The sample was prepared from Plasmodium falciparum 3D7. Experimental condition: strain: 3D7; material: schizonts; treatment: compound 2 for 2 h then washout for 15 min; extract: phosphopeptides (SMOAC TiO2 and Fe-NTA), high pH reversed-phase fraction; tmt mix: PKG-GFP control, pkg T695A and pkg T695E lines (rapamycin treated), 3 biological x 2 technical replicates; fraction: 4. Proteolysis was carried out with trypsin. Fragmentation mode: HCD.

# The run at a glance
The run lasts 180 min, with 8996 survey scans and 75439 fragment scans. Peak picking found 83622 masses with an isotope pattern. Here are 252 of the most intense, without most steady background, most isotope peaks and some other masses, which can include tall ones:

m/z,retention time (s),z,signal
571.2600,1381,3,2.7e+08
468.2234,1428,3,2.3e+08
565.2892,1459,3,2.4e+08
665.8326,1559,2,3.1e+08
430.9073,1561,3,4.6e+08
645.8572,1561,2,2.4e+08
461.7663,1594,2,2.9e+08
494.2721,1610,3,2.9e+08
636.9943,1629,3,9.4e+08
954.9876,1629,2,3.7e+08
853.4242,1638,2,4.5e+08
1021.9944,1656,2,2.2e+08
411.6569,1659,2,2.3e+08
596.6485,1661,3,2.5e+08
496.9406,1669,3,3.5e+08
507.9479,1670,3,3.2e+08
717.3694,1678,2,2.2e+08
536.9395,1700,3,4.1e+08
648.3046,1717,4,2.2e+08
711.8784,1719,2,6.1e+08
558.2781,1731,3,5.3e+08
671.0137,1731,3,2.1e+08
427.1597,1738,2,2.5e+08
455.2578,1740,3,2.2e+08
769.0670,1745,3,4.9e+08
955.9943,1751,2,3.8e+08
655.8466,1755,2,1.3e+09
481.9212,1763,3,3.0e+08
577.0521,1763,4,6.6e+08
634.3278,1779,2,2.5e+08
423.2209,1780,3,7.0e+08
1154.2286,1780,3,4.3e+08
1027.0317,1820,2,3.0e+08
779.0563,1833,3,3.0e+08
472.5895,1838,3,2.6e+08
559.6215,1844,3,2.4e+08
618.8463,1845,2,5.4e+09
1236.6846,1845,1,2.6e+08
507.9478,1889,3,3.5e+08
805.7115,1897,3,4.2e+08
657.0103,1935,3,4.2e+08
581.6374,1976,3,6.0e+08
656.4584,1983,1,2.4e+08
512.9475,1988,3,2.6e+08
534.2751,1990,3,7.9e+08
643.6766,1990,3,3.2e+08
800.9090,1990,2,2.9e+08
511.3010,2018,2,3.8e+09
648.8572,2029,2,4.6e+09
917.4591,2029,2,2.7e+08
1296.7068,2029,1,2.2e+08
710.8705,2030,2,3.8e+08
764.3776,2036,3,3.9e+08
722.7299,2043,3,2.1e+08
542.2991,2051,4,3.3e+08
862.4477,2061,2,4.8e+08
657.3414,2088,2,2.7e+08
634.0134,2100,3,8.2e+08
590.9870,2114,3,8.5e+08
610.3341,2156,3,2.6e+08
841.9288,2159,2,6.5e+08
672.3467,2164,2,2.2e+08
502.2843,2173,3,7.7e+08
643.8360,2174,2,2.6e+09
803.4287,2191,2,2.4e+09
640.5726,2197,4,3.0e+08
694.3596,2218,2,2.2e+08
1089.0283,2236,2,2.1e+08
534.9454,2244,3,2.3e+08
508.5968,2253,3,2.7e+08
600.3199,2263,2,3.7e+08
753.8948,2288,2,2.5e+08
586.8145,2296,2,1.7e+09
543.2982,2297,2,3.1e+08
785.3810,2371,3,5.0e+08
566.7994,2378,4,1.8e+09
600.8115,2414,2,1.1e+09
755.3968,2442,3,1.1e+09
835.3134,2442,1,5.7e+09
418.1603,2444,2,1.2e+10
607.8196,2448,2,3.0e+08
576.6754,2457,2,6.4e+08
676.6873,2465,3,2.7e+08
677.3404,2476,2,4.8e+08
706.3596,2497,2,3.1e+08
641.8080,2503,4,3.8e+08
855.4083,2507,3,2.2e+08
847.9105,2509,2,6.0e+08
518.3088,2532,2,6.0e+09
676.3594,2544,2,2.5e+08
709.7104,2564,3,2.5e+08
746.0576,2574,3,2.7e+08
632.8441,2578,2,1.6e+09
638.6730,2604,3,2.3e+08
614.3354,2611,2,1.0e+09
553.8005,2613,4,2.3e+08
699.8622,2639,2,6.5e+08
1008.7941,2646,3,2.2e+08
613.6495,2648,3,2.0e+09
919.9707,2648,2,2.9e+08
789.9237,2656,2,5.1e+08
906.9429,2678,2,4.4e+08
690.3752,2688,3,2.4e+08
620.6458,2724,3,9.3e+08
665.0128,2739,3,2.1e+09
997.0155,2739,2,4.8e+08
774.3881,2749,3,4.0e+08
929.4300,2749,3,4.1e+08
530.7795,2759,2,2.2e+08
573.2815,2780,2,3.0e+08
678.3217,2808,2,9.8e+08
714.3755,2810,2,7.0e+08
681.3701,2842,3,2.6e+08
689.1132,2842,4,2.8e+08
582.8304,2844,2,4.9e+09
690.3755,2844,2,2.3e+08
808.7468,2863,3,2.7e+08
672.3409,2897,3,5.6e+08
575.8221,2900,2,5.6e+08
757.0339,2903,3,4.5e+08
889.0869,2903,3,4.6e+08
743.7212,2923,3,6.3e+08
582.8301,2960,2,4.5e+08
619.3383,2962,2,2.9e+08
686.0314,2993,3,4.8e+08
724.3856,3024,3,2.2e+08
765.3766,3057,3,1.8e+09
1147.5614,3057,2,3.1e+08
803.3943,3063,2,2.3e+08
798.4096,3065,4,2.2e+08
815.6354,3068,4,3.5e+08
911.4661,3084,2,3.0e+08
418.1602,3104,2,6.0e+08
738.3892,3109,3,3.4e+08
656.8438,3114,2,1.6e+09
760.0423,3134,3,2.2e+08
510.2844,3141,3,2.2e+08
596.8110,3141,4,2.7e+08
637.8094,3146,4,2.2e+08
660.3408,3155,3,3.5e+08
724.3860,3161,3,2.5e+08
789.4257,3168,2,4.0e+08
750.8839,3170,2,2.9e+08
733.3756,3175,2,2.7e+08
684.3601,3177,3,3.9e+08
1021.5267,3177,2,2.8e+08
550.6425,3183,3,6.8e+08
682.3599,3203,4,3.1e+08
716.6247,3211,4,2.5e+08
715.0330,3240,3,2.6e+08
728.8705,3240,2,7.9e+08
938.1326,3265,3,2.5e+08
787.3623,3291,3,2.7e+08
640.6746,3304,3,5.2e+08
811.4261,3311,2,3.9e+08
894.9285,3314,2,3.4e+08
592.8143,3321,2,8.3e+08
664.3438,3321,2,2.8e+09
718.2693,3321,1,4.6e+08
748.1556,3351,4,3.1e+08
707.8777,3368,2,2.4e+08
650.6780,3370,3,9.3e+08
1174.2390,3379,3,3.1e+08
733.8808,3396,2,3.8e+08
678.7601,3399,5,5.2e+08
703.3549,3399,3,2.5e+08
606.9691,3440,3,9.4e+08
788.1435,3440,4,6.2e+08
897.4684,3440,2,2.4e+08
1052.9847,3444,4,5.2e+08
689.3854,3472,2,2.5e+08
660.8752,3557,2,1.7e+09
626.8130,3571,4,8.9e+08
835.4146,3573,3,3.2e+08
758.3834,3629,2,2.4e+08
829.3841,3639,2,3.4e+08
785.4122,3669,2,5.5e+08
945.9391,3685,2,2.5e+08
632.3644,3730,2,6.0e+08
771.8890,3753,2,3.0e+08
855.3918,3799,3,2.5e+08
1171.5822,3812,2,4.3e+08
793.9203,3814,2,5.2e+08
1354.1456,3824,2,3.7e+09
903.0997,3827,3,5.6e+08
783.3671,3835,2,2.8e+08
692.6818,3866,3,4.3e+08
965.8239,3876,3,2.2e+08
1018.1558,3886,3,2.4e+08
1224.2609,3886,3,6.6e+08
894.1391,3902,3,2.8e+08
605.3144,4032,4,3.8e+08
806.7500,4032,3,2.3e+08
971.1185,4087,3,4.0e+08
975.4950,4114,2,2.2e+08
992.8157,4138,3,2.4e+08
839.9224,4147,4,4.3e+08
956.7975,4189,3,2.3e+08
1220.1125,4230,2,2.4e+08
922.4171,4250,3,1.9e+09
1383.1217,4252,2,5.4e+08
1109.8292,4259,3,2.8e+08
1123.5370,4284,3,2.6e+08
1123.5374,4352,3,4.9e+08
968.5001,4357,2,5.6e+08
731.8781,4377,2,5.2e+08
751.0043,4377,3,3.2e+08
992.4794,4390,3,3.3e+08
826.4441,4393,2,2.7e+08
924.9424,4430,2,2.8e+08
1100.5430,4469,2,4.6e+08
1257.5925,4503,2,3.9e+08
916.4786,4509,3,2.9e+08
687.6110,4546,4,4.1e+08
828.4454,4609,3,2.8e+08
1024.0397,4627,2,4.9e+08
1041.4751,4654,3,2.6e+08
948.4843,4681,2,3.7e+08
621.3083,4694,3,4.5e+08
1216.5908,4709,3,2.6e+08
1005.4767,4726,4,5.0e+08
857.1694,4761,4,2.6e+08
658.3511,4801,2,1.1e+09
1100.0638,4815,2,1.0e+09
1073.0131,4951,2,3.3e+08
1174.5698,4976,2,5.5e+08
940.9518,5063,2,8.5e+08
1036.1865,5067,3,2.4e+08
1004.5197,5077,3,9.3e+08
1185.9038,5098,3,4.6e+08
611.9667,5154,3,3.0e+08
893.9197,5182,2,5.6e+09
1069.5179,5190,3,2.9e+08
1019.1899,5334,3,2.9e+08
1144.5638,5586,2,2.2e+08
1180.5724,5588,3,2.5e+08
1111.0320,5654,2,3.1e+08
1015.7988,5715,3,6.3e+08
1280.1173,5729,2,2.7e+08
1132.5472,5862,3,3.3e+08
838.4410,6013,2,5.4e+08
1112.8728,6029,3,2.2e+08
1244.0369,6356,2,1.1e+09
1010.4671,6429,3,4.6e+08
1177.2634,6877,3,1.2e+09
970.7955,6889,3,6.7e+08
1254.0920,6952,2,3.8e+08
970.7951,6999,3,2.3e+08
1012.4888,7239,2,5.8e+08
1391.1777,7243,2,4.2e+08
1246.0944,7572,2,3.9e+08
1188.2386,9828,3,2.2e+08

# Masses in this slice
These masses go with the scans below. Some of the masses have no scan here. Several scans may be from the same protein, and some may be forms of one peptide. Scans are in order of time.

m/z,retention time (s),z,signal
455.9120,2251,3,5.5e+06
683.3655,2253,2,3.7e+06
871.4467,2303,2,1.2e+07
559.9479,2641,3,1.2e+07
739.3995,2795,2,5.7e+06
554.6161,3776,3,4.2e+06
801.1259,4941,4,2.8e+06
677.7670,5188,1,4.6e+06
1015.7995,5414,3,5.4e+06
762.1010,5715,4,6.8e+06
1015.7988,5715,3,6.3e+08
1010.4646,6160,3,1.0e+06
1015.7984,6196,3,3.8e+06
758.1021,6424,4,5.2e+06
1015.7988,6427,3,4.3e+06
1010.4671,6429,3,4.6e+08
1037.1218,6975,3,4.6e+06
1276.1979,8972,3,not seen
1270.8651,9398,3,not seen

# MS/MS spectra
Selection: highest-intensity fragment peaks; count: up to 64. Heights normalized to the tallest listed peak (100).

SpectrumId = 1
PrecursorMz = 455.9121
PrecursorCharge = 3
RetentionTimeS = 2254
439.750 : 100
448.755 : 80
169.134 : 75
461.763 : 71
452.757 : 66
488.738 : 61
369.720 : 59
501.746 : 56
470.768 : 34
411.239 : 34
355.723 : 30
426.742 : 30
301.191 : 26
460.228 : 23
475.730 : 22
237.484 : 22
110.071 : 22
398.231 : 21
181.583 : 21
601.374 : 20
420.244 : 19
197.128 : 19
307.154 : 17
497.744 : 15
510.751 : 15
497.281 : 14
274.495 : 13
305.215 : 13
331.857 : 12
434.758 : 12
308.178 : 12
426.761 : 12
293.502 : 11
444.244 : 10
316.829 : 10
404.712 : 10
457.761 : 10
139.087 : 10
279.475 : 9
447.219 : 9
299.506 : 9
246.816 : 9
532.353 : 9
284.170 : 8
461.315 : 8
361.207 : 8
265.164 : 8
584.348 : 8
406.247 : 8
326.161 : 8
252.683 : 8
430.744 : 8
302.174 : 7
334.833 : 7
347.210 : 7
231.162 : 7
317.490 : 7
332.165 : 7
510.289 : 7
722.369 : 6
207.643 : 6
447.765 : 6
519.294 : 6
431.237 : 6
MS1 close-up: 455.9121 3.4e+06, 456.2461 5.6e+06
Annotation: [(461.315, "b1 +[+304.2071]-R"), (231.162, "b1 2+"), (532.353, "b2 +A"), (601.374, "b3-H3PO4"), (301.191, "b3-H3PO4 2+"), (369.720, "b4-H3PO4 2+"), (420.244, "b5-H3PO4 2+"), (460.228, "b5-H2O 2+"), (470.768, "b6-H3PO4 2+"), (510.751, "b6-H2O 2+"), (519.294, "b7-H3PO4 2+"), (110.071, "immonium H"), (305.215, "cleaved tag")]
Sequence: [+304.2071]-RAS[+79.9663]HTTPVL
Assignment confidence: 0.99

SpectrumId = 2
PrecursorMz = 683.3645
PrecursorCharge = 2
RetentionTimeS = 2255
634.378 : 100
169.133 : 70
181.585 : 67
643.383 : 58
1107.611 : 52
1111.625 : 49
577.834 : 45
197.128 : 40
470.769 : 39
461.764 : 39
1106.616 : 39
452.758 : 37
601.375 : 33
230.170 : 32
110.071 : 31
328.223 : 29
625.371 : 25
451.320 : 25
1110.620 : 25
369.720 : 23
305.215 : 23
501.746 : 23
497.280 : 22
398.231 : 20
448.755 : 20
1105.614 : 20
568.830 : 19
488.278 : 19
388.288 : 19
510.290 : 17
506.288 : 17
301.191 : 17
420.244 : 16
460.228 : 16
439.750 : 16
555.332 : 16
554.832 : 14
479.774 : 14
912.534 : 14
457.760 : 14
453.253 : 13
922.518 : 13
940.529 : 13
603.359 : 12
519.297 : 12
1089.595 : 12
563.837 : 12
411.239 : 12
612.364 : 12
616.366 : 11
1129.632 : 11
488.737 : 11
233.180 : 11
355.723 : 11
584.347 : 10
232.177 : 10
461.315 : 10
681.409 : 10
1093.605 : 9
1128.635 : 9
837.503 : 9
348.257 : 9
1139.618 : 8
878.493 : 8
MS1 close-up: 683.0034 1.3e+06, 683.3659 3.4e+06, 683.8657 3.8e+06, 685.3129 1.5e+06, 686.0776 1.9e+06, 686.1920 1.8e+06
Annotation: [(328.223, "y3 +PVL"), (461.315, "b1 +[+304.2071]-R"), (601.375, "b3-H3PO4"), (369.720, "b4-H3PO4 2+"), (420.244, "b5-H3PO4 2+"), (460.228, "b5-H2O 2+"), (940.529, "b6-H3PO4"), (470.769, "b6-H3PO4 2+"), (519.297, "b7-H3PO4 2+"), (568.830, "b8-H3PO4 2+"), (634.378, "precursor-H3PO4 2+"), (110.071, "immonium H"), (305.215, "cleaved tag")]
Sequence: [+304.2071]-RAS[+79.9663]HTTPVL
Assignment confidence: 0.95

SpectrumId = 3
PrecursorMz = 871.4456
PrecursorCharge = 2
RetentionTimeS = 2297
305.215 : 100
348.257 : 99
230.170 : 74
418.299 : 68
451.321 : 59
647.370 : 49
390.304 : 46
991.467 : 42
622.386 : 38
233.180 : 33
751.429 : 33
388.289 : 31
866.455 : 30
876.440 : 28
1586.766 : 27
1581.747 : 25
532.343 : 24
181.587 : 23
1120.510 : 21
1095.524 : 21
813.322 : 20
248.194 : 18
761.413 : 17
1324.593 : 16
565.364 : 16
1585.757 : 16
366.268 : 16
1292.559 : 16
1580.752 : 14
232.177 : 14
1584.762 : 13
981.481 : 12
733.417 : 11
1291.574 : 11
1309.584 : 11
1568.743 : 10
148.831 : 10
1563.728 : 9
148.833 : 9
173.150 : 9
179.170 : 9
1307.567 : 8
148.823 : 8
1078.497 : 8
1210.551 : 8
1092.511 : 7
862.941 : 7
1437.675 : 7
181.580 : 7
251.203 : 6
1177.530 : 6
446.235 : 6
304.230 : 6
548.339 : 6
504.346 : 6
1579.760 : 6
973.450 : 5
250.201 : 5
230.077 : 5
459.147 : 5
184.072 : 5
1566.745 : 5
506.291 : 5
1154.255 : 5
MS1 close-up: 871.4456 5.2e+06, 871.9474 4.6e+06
Annotation: [(451.321, "y1 +K[+304.2071]"), (565.364, "y2 +N"), (622.386, "y3 +G"), (751.429, "y4 +E"), (866.455, "y5 +D"), (981.481, "y6 +D"), (1095.524, "y7 +N"), (1210.551, "y8 +D"), (1324.593, "y9 +N"), (418.299, "b1 +[+304.2071]-L"), (532.343, "b2 +N"), (647.370, "b3 +D"), (761.413, "b4 +N"), (876.440, "b5 +D"), (991.467, "b6 +D"), (1120.510, "b7 +E"), (1177.530, "b8 +G"), (1291.574, "b9 +N"), (548.339, "y2-NH3"), (733.417, "y4-H2O"), (1078.497, "y7-NH3"), (1307.567, "y9-NH3"), (973.450, "b6-H2O"), (390.304, "a1"), (504.346, "a2"), (1092.511, "a7"), (862.941, "precursor-NH3 2+"), (230.077, "int. ND"), (459.147, "int. NDND"), (305.215, "cleaved tag")]
Sequence: [+304.2071]-LNDNDDEGNK[+304.2071]
Assignment confidence: 0.99

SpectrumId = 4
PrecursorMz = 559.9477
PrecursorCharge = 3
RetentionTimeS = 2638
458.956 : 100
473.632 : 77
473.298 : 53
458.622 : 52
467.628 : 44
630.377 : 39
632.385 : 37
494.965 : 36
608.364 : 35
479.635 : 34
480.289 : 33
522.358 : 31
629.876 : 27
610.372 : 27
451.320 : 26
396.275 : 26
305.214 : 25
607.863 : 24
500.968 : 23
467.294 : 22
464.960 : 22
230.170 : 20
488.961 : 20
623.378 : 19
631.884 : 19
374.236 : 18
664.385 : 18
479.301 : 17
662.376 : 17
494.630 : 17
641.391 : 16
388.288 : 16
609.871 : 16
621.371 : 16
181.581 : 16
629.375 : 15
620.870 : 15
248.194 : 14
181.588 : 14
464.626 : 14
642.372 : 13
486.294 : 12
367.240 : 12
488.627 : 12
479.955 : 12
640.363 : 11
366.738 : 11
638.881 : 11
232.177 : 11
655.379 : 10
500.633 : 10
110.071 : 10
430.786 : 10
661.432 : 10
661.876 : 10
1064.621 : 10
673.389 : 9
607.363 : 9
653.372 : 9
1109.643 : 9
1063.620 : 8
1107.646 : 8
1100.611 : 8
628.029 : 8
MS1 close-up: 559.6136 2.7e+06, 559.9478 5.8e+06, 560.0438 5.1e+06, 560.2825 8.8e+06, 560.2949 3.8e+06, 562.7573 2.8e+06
Annotation: [(451.320, "y1 +K[+304.2071]"), (522.358, "y2 +A"), (396.275, "y4 2+ +LR"), (661.432, "y3-NH3"), (430.786, "y5-H3PO4 2+"), (305.214, "cleaved tag")]
Sequence: [+304.2071]-S[+79.9663]M[+15.9949]TS[+79.9663]LRAK[+304.2071]
Assignment confidence: 0.75
Runners-up: [+304.2071]-SM[+15.9949]T[+79.9663]S[+79.9663]LRAK[+304.2071] (0.05); [+304.2071]-S[+79.9663]M[+15.9949]T[+79.9663]SLRAK[+304.2071] (0.05)
These differ only in where the modification sits.

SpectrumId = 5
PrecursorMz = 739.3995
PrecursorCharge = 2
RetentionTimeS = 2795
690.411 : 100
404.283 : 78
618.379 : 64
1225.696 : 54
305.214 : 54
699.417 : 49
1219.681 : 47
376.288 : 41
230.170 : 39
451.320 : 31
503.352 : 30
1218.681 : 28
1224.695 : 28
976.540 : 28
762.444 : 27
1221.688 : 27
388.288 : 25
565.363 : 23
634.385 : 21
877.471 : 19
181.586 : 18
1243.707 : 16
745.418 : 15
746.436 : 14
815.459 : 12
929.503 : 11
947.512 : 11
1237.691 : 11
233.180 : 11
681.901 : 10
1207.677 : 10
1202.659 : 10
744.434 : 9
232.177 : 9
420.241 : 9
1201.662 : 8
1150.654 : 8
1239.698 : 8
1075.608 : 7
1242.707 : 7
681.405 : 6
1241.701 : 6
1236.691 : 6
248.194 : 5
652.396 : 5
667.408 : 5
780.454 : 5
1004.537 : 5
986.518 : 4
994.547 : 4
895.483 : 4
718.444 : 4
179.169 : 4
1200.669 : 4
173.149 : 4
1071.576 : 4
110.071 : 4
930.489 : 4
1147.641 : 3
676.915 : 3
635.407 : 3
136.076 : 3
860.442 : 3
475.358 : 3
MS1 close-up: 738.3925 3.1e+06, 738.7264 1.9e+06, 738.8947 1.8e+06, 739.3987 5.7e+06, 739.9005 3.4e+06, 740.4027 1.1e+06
Annotation: [(451.320, "y1 +K[+304.2071]"), (565.363, "y2 +N"), (404.283, "b1 +[+304.2071]-V"), (503.352, "b2 +V"), (618.379, "b3 +D"), (746.436, "b4 +Q"), (634.385, "y3-H3PO4"), (762.444, "y4-H3PO4"), (877.471, "y5-H3PO4"), (976.540, "y6-H3PO4"), (815.459, "b5-H3PO4"), (929.503, "b6-H3PO4"), (376.288, "a1"), (475.358, "a2"), (718.444, "a4"), (690.411, "precursor-H3PO4 2+"), (305.214, "cleaved tag")]
Sequence: [+304.2071]-VVDQS[+79.9663]NK[+304.2071]
Assignment confidence: 0.99

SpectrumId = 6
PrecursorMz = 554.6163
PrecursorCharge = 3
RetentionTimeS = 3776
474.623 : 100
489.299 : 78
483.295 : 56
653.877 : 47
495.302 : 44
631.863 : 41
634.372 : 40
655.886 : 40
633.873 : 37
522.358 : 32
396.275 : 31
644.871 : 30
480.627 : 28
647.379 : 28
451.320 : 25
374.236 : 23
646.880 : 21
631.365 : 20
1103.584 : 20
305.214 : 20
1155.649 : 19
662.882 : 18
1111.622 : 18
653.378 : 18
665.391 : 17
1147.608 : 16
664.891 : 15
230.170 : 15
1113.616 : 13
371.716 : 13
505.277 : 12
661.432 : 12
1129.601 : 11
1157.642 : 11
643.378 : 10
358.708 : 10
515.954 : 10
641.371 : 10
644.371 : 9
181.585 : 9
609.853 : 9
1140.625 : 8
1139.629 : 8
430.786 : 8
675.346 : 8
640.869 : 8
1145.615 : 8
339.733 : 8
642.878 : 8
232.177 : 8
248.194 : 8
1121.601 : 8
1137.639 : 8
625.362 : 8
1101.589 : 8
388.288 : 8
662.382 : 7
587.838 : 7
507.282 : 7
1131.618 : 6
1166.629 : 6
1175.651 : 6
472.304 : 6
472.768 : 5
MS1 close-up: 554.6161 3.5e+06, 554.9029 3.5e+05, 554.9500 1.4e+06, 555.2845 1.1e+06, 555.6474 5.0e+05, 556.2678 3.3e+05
Annotation: [(451.320, "y1 +K[+304.2071]"), (522.358, "y2 +A"), (339.733, "y3 2+ +R"), (396.275, "y4 2+ +L"), (661.432, "y3-NH3"), (430.786, "y5-H3PO4 2+"), (505.277, "b2-H3PO4"), (305.214, "cleaved tag")]
Sequence: [+304.2071]-S[+79.9663]MTS[+79.9663]LRAK[+304.2071]
Assignment confidence: 0.75
Runners-up: [+304.2071]-SMT[+79.9663]S[+79.9663]LRAK[+304.2071] (0.10); [+304.2071]-S[+79.9663]MT[+79.9663]SLRAK[+304.2071] (0.05)
These differ only in where the modification sits.

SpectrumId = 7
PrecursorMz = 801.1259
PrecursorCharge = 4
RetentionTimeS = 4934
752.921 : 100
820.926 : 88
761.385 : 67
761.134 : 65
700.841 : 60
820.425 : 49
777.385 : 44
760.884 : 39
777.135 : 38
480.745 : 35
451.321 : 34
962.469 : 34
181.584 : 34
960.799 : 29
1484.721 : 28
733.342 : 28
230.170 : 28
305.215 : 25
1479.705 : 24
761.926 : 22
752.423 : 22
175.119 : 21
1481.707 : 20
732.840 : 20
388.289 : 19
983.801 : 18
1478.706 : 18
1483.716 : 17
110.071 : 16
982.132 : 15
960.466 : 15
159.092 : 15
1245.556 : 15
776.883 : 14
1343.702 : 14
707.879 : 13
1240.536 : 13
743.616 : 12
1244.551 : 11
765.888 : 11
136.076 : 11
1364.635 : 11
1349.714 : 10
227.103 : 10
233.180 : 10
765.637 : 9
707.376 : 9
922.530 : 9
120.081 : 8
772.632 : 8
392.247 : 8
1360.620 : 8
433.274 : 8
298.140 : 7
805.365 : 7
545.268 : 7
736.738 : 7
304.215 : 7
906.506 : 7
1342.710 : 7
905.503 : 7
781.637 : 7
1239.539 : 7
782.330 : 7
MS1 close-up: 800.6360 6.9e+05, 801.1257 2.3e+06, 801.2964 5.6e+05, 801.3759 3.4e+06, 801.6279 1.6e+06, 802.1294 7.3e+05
Annotation: [(175.119, "y1 +R"), (304.215, "y2 2+ +K[+304.2071]"), (922.530, "y5 +GEE"), (1342.710, "y8 +SFW"), (707.376, "y9 2+ +A"), (820.425, "y11 2+ +PE"), (392.247, "b1 +[+304.2071]-S"), (905.503, "y5-NH3"), (480.745, "b6-H3PO4 2+"), (545.268, "b7-H3PO4 2+"), (732.840, "b10-H3PO4 2+"), (120.081, "immonium F"), (159.092, "immonium W"), (305.215, "cleaved tag"), (707.879, "y9 2+ M+1"), (733.342, "b10-H3PO4 2+ M+1"), (820.926, "y11 2+ M+1"), (906.506, "y5-NH3 M+1")]
Sequence: [+304.2071]-SNS[+79.9663]RNDEM[+15.9949]LDPEASFWGEEK[+304.2071]R
Assignment confidence: 0.85

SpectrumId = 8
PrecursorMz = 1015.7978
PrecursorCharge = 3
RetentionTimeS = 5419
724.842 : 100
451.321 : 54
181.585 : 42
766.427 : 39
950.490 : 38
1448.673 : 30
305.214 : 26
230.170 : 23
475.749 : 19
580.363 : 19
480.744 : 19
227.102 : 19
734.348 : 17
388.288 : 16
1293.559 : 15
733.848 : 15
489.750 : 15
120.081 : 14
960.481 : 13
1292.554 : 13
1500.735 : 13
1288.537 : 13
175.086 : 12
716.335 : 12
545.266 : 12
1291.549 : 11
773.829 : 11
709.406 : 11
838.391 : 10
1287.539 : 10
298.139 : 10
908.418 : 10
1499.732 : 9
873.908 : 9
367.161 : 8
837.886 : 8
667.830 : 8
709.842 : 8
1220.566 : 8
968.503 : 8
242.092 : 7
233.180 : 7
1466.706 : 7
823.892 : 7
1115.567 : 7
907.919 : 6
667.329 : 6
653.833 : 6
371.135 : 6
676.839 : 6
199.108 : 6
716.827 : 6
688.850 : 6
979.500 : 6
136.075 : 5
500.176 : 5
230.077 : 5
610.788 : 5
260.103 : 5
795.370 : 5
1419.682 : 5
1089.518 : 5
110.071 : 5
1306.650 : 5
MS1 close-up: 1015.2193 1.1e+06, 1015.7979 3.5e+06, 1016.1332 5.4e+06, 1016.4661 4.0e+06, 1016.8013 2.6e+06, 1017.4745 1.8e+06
Annotation: [(451.321, "y1 +K[+304.2071]"), (580.363, "y2 +E"), (709.406, "y3 +E"), (766.427, "y4 +G"), (968.503, "y5 +W[+15.9949]"), (1115.567, "y6 +F"), (489.750, "b6 2+"), (733.848, "b10 2+"), (950.490, "y5-H2O"), (475.749, "y5-H2O 2+"), (960.481, "b6-H2O"), (480.744, "b6-H2O 2+"), (1089.518, "b7-H2O"), (545.266, "b7-H2O 2+"), (1220.566, "b8-H2O"), (610.788, "b8-H2O 2+"), (667.329, "b9-H2O 2+"), (1448.673, "b10-H2O"), (724.842, "b10-H2O 2+"), (837.886, "b12-H2O 2+"), (873.908, "b13-NH3 2+"), (199.108, "int. PE-CO"), (227.102, "int. PE"), (230.077, "int. ND"), (260.103, "int. W[+15.9949]G"), (298.139, "int. PEA"), (120.081, "immonium F"), (305.214, "cleaved tag"), (667.830, "b9-H2O 2+ M+1"), (734.348, "b10 2+ M+1"), (838.391, "b12-H2O 2+ M+1")]
Sequence: [+304.2071]-SNSRNDEMLDPEAS[+79.9663]FW[+15.9949]GEEK[+304.2071]
Assignment confidence: 0.90

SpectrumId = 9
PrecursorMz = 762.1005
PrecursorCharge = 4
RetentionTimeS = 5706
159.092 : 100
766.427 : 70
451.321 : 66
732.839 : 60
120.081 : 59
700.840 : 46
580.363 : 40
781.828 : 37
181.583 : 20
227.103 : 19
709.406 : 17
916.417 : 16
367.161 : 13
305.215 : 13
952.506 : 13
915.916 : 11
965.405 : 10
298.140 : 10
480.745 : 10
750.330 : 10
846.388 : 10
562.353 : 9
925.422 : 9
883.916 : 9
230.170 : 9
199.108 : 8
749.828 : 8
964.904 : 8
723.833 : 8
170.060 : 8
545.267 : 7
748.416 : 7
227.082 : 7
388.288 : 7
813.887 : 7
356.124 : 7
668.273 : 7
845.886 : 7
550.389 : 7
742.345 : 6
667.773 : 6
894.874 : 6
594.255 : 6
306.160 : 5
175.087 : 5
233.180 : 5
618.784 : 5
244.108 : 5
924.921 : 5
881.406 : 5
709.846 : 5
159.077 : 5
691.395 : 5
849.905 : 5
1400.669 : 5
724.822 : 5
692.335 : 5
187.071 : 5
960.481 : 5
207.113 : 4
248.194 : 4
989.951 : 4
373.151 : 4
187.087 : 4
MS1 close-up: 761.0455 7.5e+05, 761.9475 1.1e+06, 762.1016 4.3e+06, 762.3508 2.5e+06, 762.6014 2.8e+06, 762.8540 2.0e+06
Same neutral mass as scan 8, at another charge, but 5 min later. A modification may sit on another residue here, which would move the fragments between the two sites. The peaks in common include that scan's y1, y2, y3 and y4.
Annotation: [(451.321, "y1 +K[+304.2071]"), (580.363, "y2 +E"), (709.406, "y3 +E"), (766.427, "y4 +G"), (952.506, "y5 +W"), (594.255, "b7 2+"), (667.773, "b8 2+ +M[+15.9949]"), (781.828, "b10 2+ +LD"), (894.874, "b12 2+ +PE"), (562.353, "y2-H2O"), (691.395, "y3-H2O"), (748.416, "y4-H2O"), (925.422, "b5-H2O"), (960.481, "b6-H3PO4"), (480.745, "b6-H3PO4 2+"), (545.267, "b7-H3PO4 2+"), (618.784, "b8-H3PO4 2+"), (732.839, "b10-H3PO4 2+"), (845.886, "b12-H3PO4 2+"), (881.406, "b13-H3PO4 2+"), (924.921, "b14-H3PO4 2+"), (964.904, "b14-H2O 2+"), (965.405, "b14-NH3 2+"), (159.077, "int. AS"), (187.071, "int. GE"), (199.108, "int. PE-CO"), (227.103, "int. PE"), (244.108, "int. WG"), (298.140, "int. PEA"), (373.151, "int. WGE"), (120.081, "immonium F"), (159.092, "immonium W"), (305.215, "cleaved tag"), (668.273, "b8 2+ M+1"), (846.388, "b12-H3PO4 2+ M+1")]
Sequence: [+304.2071]-S[+79.9663]NSRNDEM[+15.9949]LDPEASFWGEEK[+304.2071]
Assignment confidence: 0.55
Runners-up: [+304.2071]-SNS[+79.9663]RNDEM[+15.9949]LDPEASFWGEEK[+304.2071] (0.45)
These differ only in where the modification sits.

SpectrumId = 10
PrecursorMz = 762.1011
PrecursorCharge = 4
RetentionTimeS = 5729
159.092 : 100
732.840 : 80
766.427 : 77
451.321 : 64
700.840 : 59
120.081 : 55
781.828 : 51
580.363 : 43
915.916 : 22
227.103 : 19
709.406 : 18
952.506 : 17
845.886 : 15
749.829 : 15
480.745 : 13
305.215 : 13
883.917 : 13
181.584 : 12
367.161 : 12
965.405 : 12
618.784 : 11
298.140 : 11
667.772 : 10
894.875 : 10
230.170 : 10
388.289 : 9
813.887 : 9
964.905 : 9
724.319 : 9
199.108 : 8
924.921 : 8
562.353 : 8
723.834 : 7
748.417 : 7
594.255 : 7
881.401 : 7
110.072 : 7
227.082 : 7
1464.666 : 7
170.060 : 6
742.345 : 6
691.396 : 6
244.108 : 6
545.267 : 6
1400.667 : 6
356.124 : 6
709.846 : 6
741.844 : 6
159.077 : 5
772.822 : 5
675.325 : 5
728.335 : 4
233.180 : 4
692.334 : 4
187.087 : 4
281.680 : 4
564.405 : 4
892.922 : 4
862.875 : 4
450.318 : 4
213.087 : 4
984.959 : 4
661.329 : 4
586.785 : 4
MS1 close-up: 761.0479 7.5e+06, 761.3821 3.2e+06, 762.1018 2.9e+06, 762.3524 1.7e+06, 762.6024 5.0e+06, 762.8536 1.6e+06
The same neutral mass as scan 8, in a different charge state, but 5 min later. A modification may sit on another residue here, which would move the fragments between the two sites. Shared peaks include that scan's y1, y2, y3 and y4.
Annotation: [(451.321, "y1 +K[+304.2071]"), (580.363, "y2 +E"), (709.406, "y3 +E"), (766.427, "y4 +G"), (952.506, "y5 +W"), (594.255, "b7 2+"), (667.772, "b8 2+ +M[+15.9949]"), (724.319, "b9 2+ +L"), (781.828, "b10 2+ +D"), (894.875, "b12 2+ +PE"), (562.353, "y2-H2O"), (281.680, "y2-H2O 2+"), (691.396, "y3-H2O"), (748.417, "y4-H2O"), (480.745, "b6-H3PO4 2+"), (545.267, "b7-H3PO4 2+"), (618.784, "b8-H3PO4 2+"), (675.325, "b9-H3PO4 2+"), (1464.666, "b10-H3PO4"), (732.840, "b10-H3PO4 2+"), (772.822, "b10-H2O 2+"), (845.886, "b12-H3PO4 2+"), (881.401, "b13-H3PO4 2+"), (924.921, "b14-H3PO4 2+"), (964.905, "b14-H2O 2+"), (965.405, "b14-NH3 2+"), (159.077, "int. AS"), (199.108, "int. PE-CO"), (213.087, "int. DP"), (227.103, "int. PE"), (244.108, "int. WG"), (298.140, "int. PEA"), (120.081, "immonium F"), (159.092, "immonium W"), (305.215, "cleaved tag")]
Sequence: [+304.2071]-S[+79.9663]NSRNDEM[+15.9949]LDPEASFWGEEK[+304.2071]
Assignment confidence: 0.55
Runners-up: [+304.2071]-SNS[+79.9663]RNDEM[+15.9949]LDPEASFWGEEK[+304.2071] (0.40)
These differ only in where the modification sits.

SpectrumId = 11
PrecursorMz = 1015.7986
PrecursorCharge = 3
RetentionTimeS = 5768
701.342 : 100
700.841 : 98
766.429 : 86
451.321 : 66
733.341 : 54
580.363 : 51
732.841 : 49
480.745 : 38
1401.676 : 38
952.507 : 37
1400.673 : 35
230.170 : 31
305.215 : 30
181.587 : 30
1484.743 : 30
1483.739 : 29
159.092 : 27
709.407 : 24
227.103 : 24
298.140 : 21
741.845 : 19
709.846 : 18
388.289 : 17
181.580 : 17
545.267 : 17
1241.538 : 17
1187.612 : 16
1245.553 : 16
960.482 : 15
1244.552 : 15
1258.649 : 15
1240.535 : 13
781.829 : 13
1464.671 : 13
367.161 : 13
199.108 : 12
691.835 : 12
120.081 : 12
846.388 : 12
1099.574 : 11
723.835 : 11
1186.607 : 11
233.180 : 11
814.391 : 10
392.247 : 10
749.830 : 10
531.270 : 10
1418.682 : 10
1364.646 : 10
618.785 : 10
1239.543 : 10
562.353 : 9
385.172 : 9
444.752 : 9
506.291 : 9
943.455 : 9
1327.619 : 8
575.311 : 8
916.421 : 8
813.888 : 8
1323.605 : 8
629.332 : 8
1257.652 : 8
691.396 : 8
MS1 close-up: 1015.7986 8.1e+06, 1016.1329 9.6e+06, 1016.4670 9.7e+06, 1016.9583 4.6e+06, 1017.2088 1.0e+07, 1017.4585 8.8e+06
Same precursor as scan 8, but 6 min later. A modification may sit on another residue here, which would move the fragments between the two sites. Shared peaks include that scan's y1, y2, y3 and y4.
Annotation: [(451.321, "y1 +K[+304.2071]"), (580.363, "y2 +E"), (709.407, "y3 +E"), (766.429, "y4 +G"), (952.507, "y5 +W"), (1099.574, "y6 +F"), (1186.607, "y7 +S"), (1257.652, "y8 +A"), (629.332, "y8 2+"), (1483.739, "y10 +PE"), (392.247, "b1 +[+304.2071]-S"), (506.291, "b2 +N"), (781.829, "b10 2+"), (562.353, "y2-H2O"), (691.396, "y3-H2O"), (575.311, "b3-H3PO4"), (960.482, "b6-H3PO4"), (480.745, "b6-H3PO4 2+"), (545.267, "b7-H3PO4 2+"), (618.785, "b8-H3PO4 2+"), (1464.671, "b10-H3PO4"), (732.841, "b10-H3PO4 2+"), (199.108, "int. PE-CO"), (227.103, "int. PE"), (298.140, "int. PEA"), (385.172, "int. PEAS"), (120.081, "immonium F"), (159.092, "immonium W"), (305.215, "cleaved tag"), (733.341, "b10-H3PO4 2+ M+1"), (1187.612, "y7 M+1"), (1484.743, "y10 M+1")]
Sequence: [+304.2071]-SNS[+79.9663]RNDEM[+15.9949]LDPEASFWGEEK[+304.2071]
Assignment confidence: 0.99

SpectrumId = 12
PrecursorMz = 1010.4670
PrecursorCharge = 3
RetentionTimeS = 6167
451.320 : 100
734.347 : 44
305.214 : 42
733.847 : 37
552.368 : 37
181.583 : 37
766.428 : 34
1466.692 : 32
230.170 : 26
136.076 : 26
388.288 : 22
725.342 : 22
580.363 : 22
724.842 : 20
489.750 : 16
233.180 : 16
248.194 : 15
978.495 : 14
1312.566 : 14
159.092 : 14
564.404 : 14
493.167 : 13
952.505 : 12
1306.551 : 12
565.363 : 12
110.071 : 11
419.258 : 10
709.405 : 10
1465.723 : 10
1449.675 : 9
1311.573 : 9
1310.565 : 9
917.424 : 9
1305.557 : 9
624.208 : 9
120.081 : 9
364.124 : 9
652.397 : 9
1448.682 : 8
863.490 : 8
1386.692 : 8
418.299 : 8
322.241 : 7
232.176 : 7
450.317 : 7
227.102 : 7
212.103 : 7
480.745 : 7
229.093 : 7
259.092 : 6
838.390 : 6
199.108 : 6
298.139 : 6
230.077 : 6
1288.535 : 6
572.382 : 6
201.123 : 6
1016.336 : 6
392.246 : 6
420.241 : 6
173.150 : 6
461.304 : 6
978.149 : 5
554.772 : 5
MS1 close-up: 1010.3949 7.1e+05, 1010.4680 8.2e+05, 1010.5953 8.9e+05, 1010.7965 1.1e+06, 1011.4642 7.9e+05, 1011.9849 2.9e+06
Relative to scan 8, the neutral mass is about 15.99 Da lighter. Shared peaks include scan 8's b6 2+, b10 2+, y1, y2, y3 and y4. Moved by the same mass: that scan's y5 to 952.505.
Annotation: [(451.320, "y1 +K[+304.2071]"), (580.363, "y2 +E"), (709.405, "y3 +E"), (766.428, "y4 +G"), (952.505, "y5 +W"), (392.246, "b1 +[+304.2071]-S"), (978.495, "b6"), (489.750, "b6 2+"), (1466.692, "b10"), (733.847, "b10 2+"), (1465.723, "y10-H3PO4"), (1310.565, "y19-H2O 2+"), (480.745, "b6-H2O 2+"), (1448.682, "b10-H2O"), (724.842, "b10-H2O 2+"), (199.108, "int. PE-CO"), (227.102, "int. PE"), (230.077, "int. ND"), (259.092, "int. EE"), (298.139, "int. PEA"), (120.081, "immonium F"), (159.092, "immonium W"), (305.214, "cleaved tag"), (725.342, "b10-H2O 2+ M+1"), (734.347, "b10 2+ M+1"), (1449.675, "b10-H2O M+1")]
Sequence: [+304.2071]-SNSRNDEMLDPEAS[+79.9663]FWGEEK[+304.2071]
Assignment confidence: 0.90

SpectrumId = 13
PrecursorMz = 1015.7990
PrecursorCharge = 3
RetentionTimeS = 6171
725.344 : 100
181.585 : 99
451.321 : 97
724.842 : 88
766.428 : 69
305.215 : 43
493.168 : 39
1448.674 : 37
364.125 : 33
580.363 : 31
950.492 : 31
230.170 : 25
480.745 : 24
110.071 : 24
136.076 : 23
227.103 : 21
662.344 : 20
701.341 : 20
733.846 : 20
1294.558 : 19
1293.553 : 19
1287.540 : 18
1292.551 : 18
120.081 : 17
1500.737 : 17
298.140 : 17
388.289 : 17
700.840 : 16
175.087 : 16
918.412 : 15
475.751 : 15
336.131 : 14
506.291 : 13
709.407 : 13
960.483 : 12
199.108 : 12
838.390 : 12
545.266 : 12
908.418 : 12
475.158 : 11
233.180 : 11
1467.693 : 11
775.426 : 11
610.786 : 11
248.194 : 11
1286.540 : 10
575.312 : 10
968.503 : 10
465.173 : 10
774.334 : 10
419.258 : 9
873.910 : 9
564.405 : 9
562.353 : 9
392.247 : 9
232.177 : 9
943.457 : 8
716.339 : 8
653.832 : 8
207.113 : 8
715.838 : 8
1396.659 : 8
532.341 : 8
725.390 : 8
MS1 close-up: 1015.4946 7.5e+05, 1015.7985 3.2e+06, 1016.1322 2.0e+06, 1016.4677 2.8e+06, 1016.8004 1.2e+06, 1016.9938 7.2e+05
The same precursor as scan 11, but 7 min later. The peaks in common include scan 11's b1, b2, y1, y2, y3 and y4.
Annotation: [(451.321, "y1 +K[+304.2071]"), (580.363, "y2 +E"), (709.407, "y3 +E"), (766.428, "y4 +G"), (392.247, "b1 +[+304.2071]-S"), (506.291, "b2 +N"), (562.353, "y2-H2O"), (575.312, "b3-H3PO4"), (960.483, "b6-H3PO4"), (480.745, "b6-H3PO4 2+"), (545.266, "b7-H3PO4 2+"), (298.140, "int. PEA"), (120.081, "immonium F"), (305.215, "cleaved tag")]
Sequence: [+304.2071]-SNS[+79.9663]RNDEM[+15.9949]LDPEASFWGEEK[+304.2071]
Assignment confidence: 0.85

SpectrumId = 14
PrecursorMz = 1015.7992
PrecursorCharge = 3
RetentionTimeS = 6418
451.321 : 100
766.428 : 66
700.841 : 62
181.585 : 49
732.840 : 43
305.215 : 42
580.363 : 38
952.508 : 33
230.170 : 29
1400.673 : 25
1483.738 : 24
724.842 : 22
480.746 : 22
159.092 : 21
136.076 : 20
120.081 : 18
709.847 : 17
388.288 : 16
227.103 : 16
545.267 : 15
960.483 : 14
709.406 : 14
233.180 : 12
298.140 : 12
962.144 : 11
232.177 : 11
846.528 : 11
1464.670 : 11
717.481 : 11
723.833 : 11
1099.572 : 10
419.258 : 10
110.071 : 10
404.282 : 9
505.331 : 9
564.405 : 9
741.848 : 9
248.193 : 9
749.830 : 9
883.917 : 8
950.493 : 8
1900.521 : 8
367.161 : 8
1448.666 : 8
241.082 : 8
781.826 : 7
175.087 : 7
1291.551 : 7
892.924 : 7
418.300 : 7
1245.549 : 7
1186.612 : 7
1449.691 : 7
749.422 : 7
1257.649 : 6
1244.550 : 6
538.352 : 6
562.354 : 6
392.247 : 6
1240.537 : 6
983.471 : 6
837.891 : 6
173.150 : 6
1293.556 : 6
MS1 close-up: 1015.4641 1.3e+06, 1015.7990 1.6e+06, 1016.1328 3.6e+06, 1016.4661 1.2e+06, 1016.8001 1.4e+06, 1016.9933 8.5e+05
Same precursor as scan 13, but 4 min later. The peaks in common include scan 13's b1, y1, y2, y3 and y4.
Annotation: [(451.321, "y1 +K[+304.2071]"), (580.363, "y2 +E"), (709.406, "y3 +E"), (766.428, "y4 +G"), (952.508, "y5 +W"), (1099.572, "y6 +F"), (1186.612, "y7 +S"), (1257.649, "y8 +A"), (1483.738, "y10 +PE"), (392.247, "b1 +[+304.2071]-S"), (781.826, "b10 2+"), (562.354, "y2-H2O"), (960.483, "b6-H3PO4"), (480.746, "b6-H3PO4 2+"), (545.267, "b7-H3PO4 2+"), (1464.670, "b10-H3PO4"), (732.840, "b10-H3PO4 2+"), (227.103, "int. PE"), (298.140, "int. PEA"), (120.081, "immonium F"), (159.092, "immonium W"), (305.215, "cleaved tag")]
Sequence: [+304.2071]-SNS[+79.9663]RNDEM[+15.9949]LDPEASFWGEEK[+304.2071]
Assignment confidence: 0.90
Runners-up: [+304.2071]-S[+79.9663]NSRNDEM[+15.9949]LDPEASFWGEEK[+304.2071] (0.05)
These differ only in where the modification sits.

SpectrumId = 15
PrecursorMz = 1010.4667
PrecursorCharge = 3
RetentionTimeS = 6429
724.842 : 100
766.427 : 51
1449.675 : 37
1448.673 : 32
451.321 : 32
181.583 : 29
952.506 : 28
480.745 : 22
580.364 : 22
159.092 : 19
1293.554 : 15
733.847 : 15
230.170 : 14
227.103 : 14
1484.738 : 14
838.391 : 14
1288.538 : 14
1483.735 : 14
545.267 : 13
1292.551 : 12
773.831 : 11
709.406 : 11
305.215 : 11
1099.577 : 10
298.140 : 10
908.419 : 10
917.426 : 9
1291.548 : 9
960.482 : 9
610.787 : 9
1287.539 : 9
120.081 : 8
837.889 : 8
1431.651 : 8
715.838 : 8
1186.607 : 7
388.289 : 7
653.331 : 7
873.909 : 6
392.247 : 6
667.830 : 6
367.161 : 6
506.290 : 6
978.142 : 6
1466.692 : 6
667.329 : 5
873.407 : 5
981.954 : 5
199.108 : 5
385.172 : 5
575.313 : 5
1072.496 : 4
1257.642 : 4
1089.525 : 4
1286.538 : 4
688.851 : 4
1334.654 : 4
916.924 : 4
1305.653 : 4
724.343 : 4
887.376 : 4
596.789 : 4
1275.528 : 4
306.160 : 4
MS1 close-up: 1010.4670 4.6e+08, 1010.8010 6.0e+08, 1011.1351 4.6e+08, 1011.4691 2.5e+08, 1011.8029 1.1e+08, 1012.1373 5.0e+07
Same precursor as scan 12, but 4 min later. A modification may sit on another residue here, which would move the fragments between the two sites. Shared peaks include scan 12's b1, y1, y2, y3, y4 and y5.
Annotation: [(451.321, "y1 +K[+304.2071]"), (580.364, "y2 +E"), (709.406, "y3 +E"), (766.427, "y4 +G"), (952.506, "y5 +W"), (1099.577, "y6 +F"), (1186.607, "y7 +S"), (1257.642, "y8 +A"), (1483.735, "y10 +PE"), (392.247, "b1 +[+304.2071]-S"), (506.290, "b2 +N"), (773.831, "b10 2+"), (575.313, "b3-H3PO4"), (960.482, "b6-H3PO4"), (480.745, "b6-H3PO4 2+"), (1089.525, "b7-H3PO4"), (545.267, "b7-H3PO4 2+"), (610.787, "b8-H3PO4 2+"), (667.329, "b9-H3PO4 2+"), (1448.673, "b10-H3PO4"), (724.842, "b10-H3PO4 2+"), (837.889, "b12-H3PO4 2+"), (873.407, "b13-H3PO4 2+"), (916.924, "b14-H3PO4 2+"), (199.108, "int. PE-CO"), (227.103, "int. PE"), (298.140, "int. PEA"), (385.172, "int. PEAS"), (120.081, "immonium F"), (159.092, "immonium W"), (305.215, "cleaved tag"), (667.830, "b9-H3PO4 2+ M+1"), (838.391, "b12-H3PO4 2+ M+1"), (873.909, "b13-H3PO4 2+ M+1"), (1449.675, "b10-H3PO4 M+1"), (1484.738, "y10 M+1")]
Sequence: [+304.2071]-SNS[+79.9663]RNDEMLDPEASFWGEEK[+304.2071]
Assignment confidence: 0.98

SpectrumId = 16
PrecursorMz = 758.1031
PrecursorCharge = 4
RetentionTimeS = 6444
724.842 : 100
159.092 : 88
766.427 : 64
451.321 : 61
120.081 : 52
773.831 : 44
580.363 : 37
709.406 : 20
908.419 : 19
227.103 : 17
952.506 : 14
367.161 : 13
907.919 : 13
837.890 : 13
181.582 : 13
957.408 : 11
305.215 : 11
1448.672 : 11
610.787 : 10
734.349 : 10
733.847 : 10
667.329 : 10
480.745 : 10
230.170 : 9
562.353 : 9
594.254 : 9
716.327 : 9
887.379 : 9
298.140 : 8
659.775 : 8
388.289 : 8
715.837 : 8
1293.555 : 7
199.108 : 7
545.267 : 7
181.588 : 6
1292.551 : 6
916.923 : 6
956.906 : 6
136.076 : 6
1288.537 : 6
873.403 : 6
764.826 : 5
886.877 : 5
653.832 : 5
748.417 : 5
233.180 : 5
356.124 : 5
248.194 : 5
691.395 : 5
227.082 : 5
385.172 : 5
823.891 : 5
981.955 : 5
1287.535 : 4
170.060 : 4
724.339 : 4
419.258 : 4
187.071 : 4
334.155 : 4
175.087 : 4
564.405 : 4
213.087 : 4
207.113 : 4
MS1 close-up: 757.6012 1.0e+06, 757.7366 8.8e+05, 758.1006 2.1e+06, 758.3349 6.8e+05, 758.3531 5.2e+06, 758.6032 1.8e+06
Same neutral mass as scan 12, at another charge, but 5 min later. A modification may sit on another residue here, which would move the fragments between the two sites. Recurring here: scan 12's y1, y2, y3, y4 and y5.
Annotation: [(451.321, "y1 +K[+304.2071]"), (580.363, "y2 +E"), (709.406, "y3 +E"), (766.427, "y4 +G"), (952.506, "y5 +W"), (594.254, "b7 2+"), (659.775, "b8 2+ +M"), (773.831, "b10 2+ +LD"), (886.877, "b12 2+ +PE"), (562.353, "y2-H2O"), (691.395, "y3-H2O"), (748.417, "y4-H2O"), (480.745, "b6-H3PO4 2+"), (545.267, "b7-H3PO4 2+"), (610.787, "b8-H3PO4 2+"), (667.329, "b9-H3PO4 2+"), (1448.672, "b10-H3PO4"), (724.842, "b10-H3PO4 2+"), (764.826, "b10-H2O 2+"), (837.890, "b12-H3PO4 2+"), (873.403, "b13-H3PO4 2+"), (916.923, "b14-H3PO4 2+"), (956.906, "b14-H2O 2+"), (957.408, "b14-NH3 2+"), (187.071, "int. GE"), (199.108, "int. PE-CO"), (213.087, "int. DP"), (227.103, "int. PE"), (298.140, "int. PEA"), (334.155, "int. FW"), (385.172, "int. PEAS"), (120.081, "immonium F"), (159.092, "immonium W"), (305.215, "cleaved tag"), (887.379, "b12 2+ M+1")]
Sequence: [+304.2071]-S[+79.9663]NSRNDEMLDPEASFWGEEK[+304.2071]
Assignment confidence: 0.55
Runners-up: [+304.2071]-SNS[+79.9663]RNDEMLDPEASFWGEEK[+304.2071] (0.40)
These differ only in where the modification sits.

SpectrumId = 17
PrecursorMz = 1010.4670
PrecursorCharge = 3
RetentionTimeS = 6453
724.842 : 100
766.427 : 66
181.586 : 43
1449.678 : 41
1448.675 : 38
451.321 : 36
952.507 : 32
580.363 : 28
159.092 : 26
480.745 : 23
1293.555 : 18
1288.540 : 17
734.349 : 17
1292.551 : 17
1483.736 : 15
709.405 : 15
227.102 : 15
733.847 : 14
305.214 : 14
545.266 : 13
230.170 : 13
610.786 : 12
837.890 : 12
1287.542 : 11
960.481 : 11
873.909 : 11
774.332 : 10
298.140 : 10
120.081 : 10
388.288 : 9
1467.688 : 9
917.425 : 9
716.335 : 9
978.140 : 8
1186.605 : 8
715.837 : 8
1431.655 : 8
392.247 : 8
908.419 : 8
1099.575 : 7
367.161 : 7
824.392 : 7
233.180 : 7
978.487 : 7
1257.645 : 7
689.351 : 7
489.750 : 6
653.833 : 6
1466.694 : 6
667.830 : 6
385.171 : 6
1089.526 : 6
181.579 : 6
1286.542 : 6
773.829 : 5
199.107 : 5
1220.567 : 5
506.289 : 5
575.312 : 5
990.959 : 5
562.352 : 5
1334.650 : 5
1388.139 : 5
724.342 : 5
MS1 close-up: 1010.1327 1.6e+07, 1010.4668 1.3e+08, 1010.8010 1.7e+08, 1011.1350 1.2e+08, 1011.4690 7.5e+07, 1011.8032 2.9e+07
The same precursor as scan 12, but 5 min later. A modification may sit on another residue here, which would move the fragments between the two sites. The peaks in common include scan 12's b1, y1, y2, y3, y4 and y5.
Annotation: [(451.321, "y1 +K[+304.2071]"), (580.363, "y2 +E"), (709.405, "y3 +E"), (766.427, "y4 +G"), (952.507, "y5 +W"), (1099.575, "y6 +F"), (1186.605, "y7 +S"), (1257.645, "y8 +A"), (1483.736, "y10 +PE"), (392.247, "b1 +[+304.2071]-S"), (506.289, "b2 +N"), (773.829, "b10 2+"), (562.352, "y2-H2O"), (575.312, "b3-H3PO4"), (960.481, "b6-H3PO4"), (480.745, "b6-H3PO4 2+"), (1089.526, "b7-H3PO4"), (545.266, "b7-H3PO4 2+"), (1220.567, "b8-H3PO4"), (610.786, "b8-H3PO4 2+"), (1448.675, "b10-H3PO4"), (724.842, "b10-H3PO4 2+"), (837.890, "b12-H3PO4 2+"), (199.107, "int. PE-CO"), (227.102, "int. PE"), (298.140, "int. PEA"), (385.171, "int. PEAS"), (120.081, "immonium F"), (159.092, "immonium W"), (305.214, "cleaved tag"), (774.332, "b10 2+ M+1"), (1449.678, "b10-H3PO4 M+1")]
Sequence: [+304.2071]-SNS[+79.9663]RNDEMLDPEASFWGEEK[+304.2071]
Assignment confidence: 0.98

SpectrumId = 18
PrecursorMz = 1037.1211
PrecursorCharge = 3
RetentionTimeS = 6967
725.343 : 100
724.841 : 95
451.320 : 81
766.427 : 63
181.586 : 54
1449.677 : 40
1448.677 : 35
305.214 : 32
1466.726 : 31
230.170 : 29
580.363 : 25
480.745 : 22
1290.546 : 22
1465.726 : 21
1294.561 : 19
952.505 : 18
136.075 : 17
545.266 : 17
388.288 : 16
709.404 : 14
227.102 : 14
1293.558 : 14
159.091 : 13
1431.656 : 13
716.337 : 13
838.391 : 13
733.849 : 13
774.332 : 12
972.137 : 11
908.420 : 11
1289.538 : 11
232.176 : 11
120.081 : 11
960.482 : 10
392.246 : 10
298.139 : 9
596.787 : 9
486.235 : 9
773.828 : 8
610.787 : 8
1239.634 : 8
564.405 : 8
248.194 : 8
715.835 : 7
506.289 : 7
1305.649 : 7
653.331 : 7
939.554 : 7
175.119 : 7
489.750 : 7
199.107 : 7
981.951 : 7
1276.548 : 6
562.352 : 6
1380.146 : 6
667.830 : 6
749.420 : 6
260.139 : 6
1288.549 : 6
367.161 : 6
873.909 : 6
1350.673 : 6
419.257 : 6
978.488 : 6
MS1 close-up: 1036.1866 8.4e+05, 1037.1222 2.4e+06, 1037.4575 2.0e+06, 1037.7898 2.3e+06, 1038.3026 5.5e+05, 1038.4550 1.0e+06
Relative to scan 12, the neutral mass is about 79.96 Da heavier. Recurring here: that scan's b1, y1, y2, y3, y4 and y5. Moved by the same mass, divided by the ion's charge: that scan's b10 2+ to 773.828.
Annotation: [(451.320, "y1 +K[+304.2071]"), (580.363, "y2 +E"), (709.404, "y3 +E"), (766.427, "y4 +G"), (952.505, "y5 +W"), (392.246, "b1 +[+304.2071]-S"), (506.289, "b2 +N"), (773.828, "b10 2+"), (562.352, "y2-H2O"), (1239.634, "y8-H3PO4"), (1465.726, "y10-H3PO4"), (960.482, "b6-H3PO4"), (480.745, "b6-H3PO4 2+"), (545.266, "b7-H3PO4 2+"), (610.787, "b8-H3PO4 2+"), (1448.677, "b10-H3PO4"), (724.841, "b10-H3PO4 2+"), (199.107, "int. PE-CO"), (227.102, "int. PE"), (298.139, "int. PEA"), (120.081, "immonium F"), (159.091, "immonium W"), (305.214, "cleaved tag"), (725.343, "b10-H3PO4 2+ M+1"), (774.332, "b10 2+ M+1"), (1449.677, "b10-H3PO4 M+1"), (1466.726, "y10-H3PO4 M+1")]
Sequence: [+304.2071]-SNS[+79.9663]RNDEMLDPEAS[+79.9663]FWGEEK[+304.2071]
Assignment confidence: 0.98

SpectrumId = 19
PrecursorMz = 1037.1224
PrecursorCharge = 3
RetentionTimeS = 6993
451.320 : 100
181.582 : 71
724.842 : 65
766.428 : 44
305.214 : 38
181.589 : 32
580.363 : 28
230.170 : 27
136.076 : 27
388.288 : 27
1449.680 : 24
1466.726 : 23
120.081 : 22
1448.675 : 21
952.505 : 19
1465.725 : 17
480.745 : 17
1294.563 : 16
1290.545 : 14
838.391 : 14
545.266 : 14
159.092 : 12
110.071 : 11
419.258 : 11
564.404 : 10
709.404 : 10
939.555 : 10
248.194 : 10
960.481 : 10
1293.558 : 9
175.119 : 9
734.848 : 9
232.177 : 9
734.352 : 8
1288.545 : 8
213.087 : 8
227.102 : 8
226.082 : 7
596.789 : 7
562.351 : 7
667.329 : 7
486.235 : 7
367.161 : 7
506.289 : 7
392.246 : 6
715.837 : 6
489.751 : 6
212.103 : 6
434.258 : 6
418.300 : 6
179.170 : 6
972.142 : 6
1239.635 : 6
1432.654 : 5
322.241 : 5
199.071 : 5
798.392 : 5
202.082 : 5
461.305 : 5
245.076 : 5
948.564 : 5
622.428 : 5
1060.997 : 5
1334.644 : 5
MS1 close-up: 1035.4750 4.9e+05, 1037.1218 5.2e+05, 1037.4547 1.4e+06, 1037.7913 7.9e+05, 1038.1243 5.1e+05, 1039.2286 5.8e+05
Same precursor as scan 18 and at about the same time. Recurring here: that scan's b1, b2, y1, y2, y3, y4 and y5.
Annotation: [(451.320, "y1 +K[+304.2071]"), (580.363, "y2 +E"), (709.404, "y3 +E"), (766.428, "y4 +G"), (952.505, "y5 +W"), (392.246, "b1 +[+304.2071]-S"), (506.289, "b2 +N"), (562.351, "y2-H2O"), (1239.635, "y8-H3PO4"), (1465.725, "y10-H3PO4"), (960.481, "b6-H3PO4"), (480.745, "b6-H3PO4 2+"), (545.266, "b7-H3PO4 2+"), (667.329, "b9-H3PO4 2+"), (1448.675, "b10-H3PO4"), (724.842, "b10-H3PO4 2+"), (213.087, "int. DP"), (227.102, "int. PE"), (245.076, "int. DE"), (120.081, "immonium F"), (159.092, "immonium W"), (305.214, "cleaved tag"), (1449.680, "b10-H3PO4 M+1"), (1466.726, "y10-H3PO4 M+1")]
Sequence: [+304.2071]-SNS[+79.9663]RNDEMLDPEAS[+79.9663]FWGEEK[+304.2071]
Assignment confidence: 0.98

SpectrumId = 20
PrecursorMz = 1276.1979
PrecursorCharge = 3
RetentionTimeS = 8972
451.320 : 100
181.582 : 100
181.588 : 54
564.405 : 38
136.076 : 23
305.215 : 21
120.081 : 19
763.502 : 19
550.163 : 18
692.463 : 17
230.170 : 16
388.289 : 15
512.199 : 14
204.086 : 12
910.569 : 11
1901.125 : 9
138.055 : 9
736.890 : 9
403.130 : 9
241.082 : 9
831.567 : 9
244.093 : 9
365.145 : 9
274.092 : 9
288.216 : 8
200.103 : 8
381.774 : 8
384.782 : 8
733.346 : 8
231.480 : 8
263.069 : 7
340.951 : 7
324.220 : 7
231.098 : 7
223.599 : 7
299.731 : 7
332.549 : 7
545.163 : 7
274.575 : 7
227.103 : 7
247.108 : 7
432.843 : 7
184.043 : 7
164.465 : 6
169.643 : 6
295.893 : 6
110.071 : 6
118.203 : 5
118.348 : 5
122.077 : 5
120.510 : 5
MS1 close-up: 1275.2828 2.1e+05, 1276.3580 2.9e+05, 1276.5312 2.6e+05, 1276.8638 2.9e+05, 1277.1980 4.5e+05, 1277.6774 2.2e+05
Annotation: [(451.320, "y1 +K[+304.2071]"), (564.405, "y2 +I"), (692.463, "y3 +Q"), (763.502, "y4 +A"), (910.569, "y5 +F"), (403.130, "b3 +[+42.0106]-MDN"), (550.163, "b4 +M[+15.9949]"), (120.081, "immonium F"), (136.076, "immonium Y"), (305.215, "cleaved tag")]
Sequence: [+42.0106]-MDNM[+15.9949]DEENNFNFPESS[+79.9663]EVNYNEEFAQIK[+304.2071]
Assignment confidence: 0.35
Runners-up: [+42.0106]-MDNM[+15.9949]DEENNFNFPES[+79.9663]SEVNYNEEFAQIK[+304.2071] (0.35); [+42.0106]-MDNM[+15.9949]DEENNFNFPESSEVNY[+79.9663]NEEFAQIK[+304.2071] (0.20)
These differ only in where the modification sits.

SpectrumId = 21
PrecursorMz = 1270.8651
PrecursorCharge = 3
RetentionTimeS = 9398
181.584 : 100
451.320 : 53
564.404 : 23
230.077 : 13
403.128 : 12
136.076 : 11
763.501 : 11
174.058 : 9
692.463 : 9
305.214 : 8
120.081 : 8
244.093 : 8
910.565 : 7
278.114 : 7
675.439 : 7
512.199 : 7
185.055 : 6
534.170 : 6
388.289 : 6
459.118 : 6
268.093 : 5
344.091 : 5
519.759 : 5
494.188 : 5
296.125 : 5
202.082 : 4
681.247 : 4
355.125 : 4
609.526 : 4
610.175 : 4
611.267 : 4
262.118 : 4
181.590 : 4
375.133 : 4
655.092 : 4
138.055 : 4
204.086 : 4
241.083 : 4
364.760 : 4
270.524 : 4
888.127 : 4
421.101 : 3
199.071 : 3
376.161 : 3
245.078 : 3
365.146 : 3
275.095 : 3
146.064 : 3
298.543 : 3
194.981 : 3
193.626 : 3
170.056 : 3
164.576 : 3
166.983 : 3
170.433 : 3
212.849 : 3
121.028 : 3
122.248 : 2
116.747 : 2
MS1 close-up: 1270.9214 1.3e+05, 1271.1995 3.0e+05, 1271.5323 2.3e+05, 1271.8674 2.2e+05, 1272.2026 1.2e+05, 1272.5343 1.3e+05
Annotation: [(451.320, "y1 +K[+304.2071]"), (564.404, "y2 +I"), (692.463, "y3 +Q"), (763.501, "y4 +A"), (910.565, "y5 +F"), (174.058, "b1 +[+42.0106]-M"), (403.128, "b3 +DN"), (534.170, "b4 +M"), (675.439, "y3-NH3"), (146.064, "a1"), (375.133, "a3"), (376.161, "int. NNF"), (610.175, "int. PESS[+79.9663]E"), (120.081, "immonium F"), (136.076, "immonium Y"), (305.214, "cleaved tag")]
Sequence: [+42.0106]-MDNMDEENNFNFPESS[+79.9663]EVNYNEEFAQIK[+304.2071]
Assignment confidence: 0.30
Runners-up: [+42.0106]-MDNMDEENNFNFPES[+79.9663]SEVNYNEEFAQIK[+304.2071] (0.30); [+42.0106]-MDNMDEENNFNFPESSEVNY[+79.9663]NEEFAQIK[+304.2071] (0.30)
These differ only in where the modification sits.

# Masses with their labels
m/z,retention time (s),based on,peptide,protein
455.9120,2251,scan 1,[+304.2071]-RAS[+79.9663]HTTPVL,Apical membrane antigen 1 (Q7KQK5)
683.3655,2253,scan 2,[+304.2071]-RAS[+79.9663]HTTPVL,Apical membrane antigen 1 (Q7KQK5)
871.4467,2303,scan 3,[+304.2071]-LNDNDDEGNK[+304.2071],Apical membrane antigen 1 (Q7KQK5)
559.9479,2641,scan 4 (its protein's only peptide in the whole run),[+304.2071]-S[+79.9663]M[+15.9949]TS[+79.9663]LRAK[+304.2071] (site uncertain),"60S ribosomal protein L7, putative (O97250) (rests on one peptide)"
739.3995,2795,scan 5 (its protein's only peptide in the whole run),[+304.2071]-VVDQS[+79.9663]NK[+304.2071],RuvB-like helicase (Q8IIU3) (rests on one peptide)
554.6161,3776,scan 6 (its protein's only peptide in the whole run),[+304.2071]-S[+79.9663]MTS[+79.9663]LRAK[+304.2071] (site uncertain),"60S ribosomal protein L7, putative (O97250) (rests on one peptide)"
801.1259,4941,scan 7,[+304.2071]-SNS[+79.9663]RNDEM[+15.9949]LDPEASFWGEEK[+304.2071]R,Apical membrane antigen 1 (Q7KQK5)
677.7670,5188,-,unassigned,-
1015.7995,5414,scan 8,[+304.2071]-SNSRNDEMLDPEAS[+79.9663]FW[+15.9949]GEEK[+304.2071],Apical membrane antigen 1 (Q7KQK5)
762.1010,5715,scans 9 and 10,[+304.2071]-S[+79.9663]NSRNDEM[+15.9949]LDPEASFWGEEK[+304.2071] (site uncertain),Apical membrane antigen 1 (Q7KQK5)
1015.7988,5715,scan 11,[+304.2071]-SNS[+79.9663]RNDEM[+15.9949]LDPEASFWGEEK[+304.2071],Apical membrane antigen 1 (Q7KQK5)
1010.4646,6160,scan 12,[+304.2071]-SNSRNDEMLDPEAS[+79.9663]FWGEEK[+304.2071],Apical membrane antigen 1 (Q7KQK5)
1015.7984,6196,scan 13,[+304.2071]-SNS[+79.9663]RNDEM[+15.9949]LDPEASFWGEEK[+304.2071],Apical membrane antigen 1 (Q7KQK5)
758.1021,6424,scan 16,[+304.2071]-S[+79.9663]NSRNDEMLDPEASFWGEEK[+304.2071] (site uncertain),Apical membrane antigen 1 (Q7KQK5)
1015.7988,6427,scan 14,[+304.2071]-SNS[+79.9663]RNDEM[+15.9949]LDPEASFWGEEK[+304.2071] (site uncertain),Apical membrane antigen 1 (Q7KQK5)
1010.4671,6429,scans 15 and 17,[+304.2071]-SNS[+79.9663]RNDEMLDPEASFWGEEK[+304.2071],Apical membrane antigen 1 (Q7KQK5)
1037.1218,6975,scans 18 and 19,[+304.2071]-SNS[+79.9663]RNDEMLDPEAS[+79.9663]FWGEEK[+304.2071],Apical membrane antigen 1 (Q7KQK5)
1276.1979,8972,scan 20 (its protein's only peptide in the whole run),[+42.0106]-MDNM[+15.9949]DEENNFNFPESS[+79.9663]EVNYNEEFAQIK[+304.2071] (site uncertain),Uncharacterized protein (Q8IBZ4) (rests on one peptide)
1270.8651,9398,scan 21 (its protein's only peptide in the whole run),[+42.0106]-MDNMDEENNFNFPESS[+79.9663]EVNYNEEFAQIK[+304.2071] (site uncertain),Uncharacterized protein (Q8IBZ4) (rests on one peptide)

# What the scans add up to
- Scans 1, 2, 3, 7, 8, 9, 10, 11, 12, 13, 14, 15, 16, 17, 18 and 19: 4 peptides of Apical membrane antigen 1 (PF3D7_1133400, Q7KQK5). These scans cover residues 463-472 and 588-616 of its 622 residues.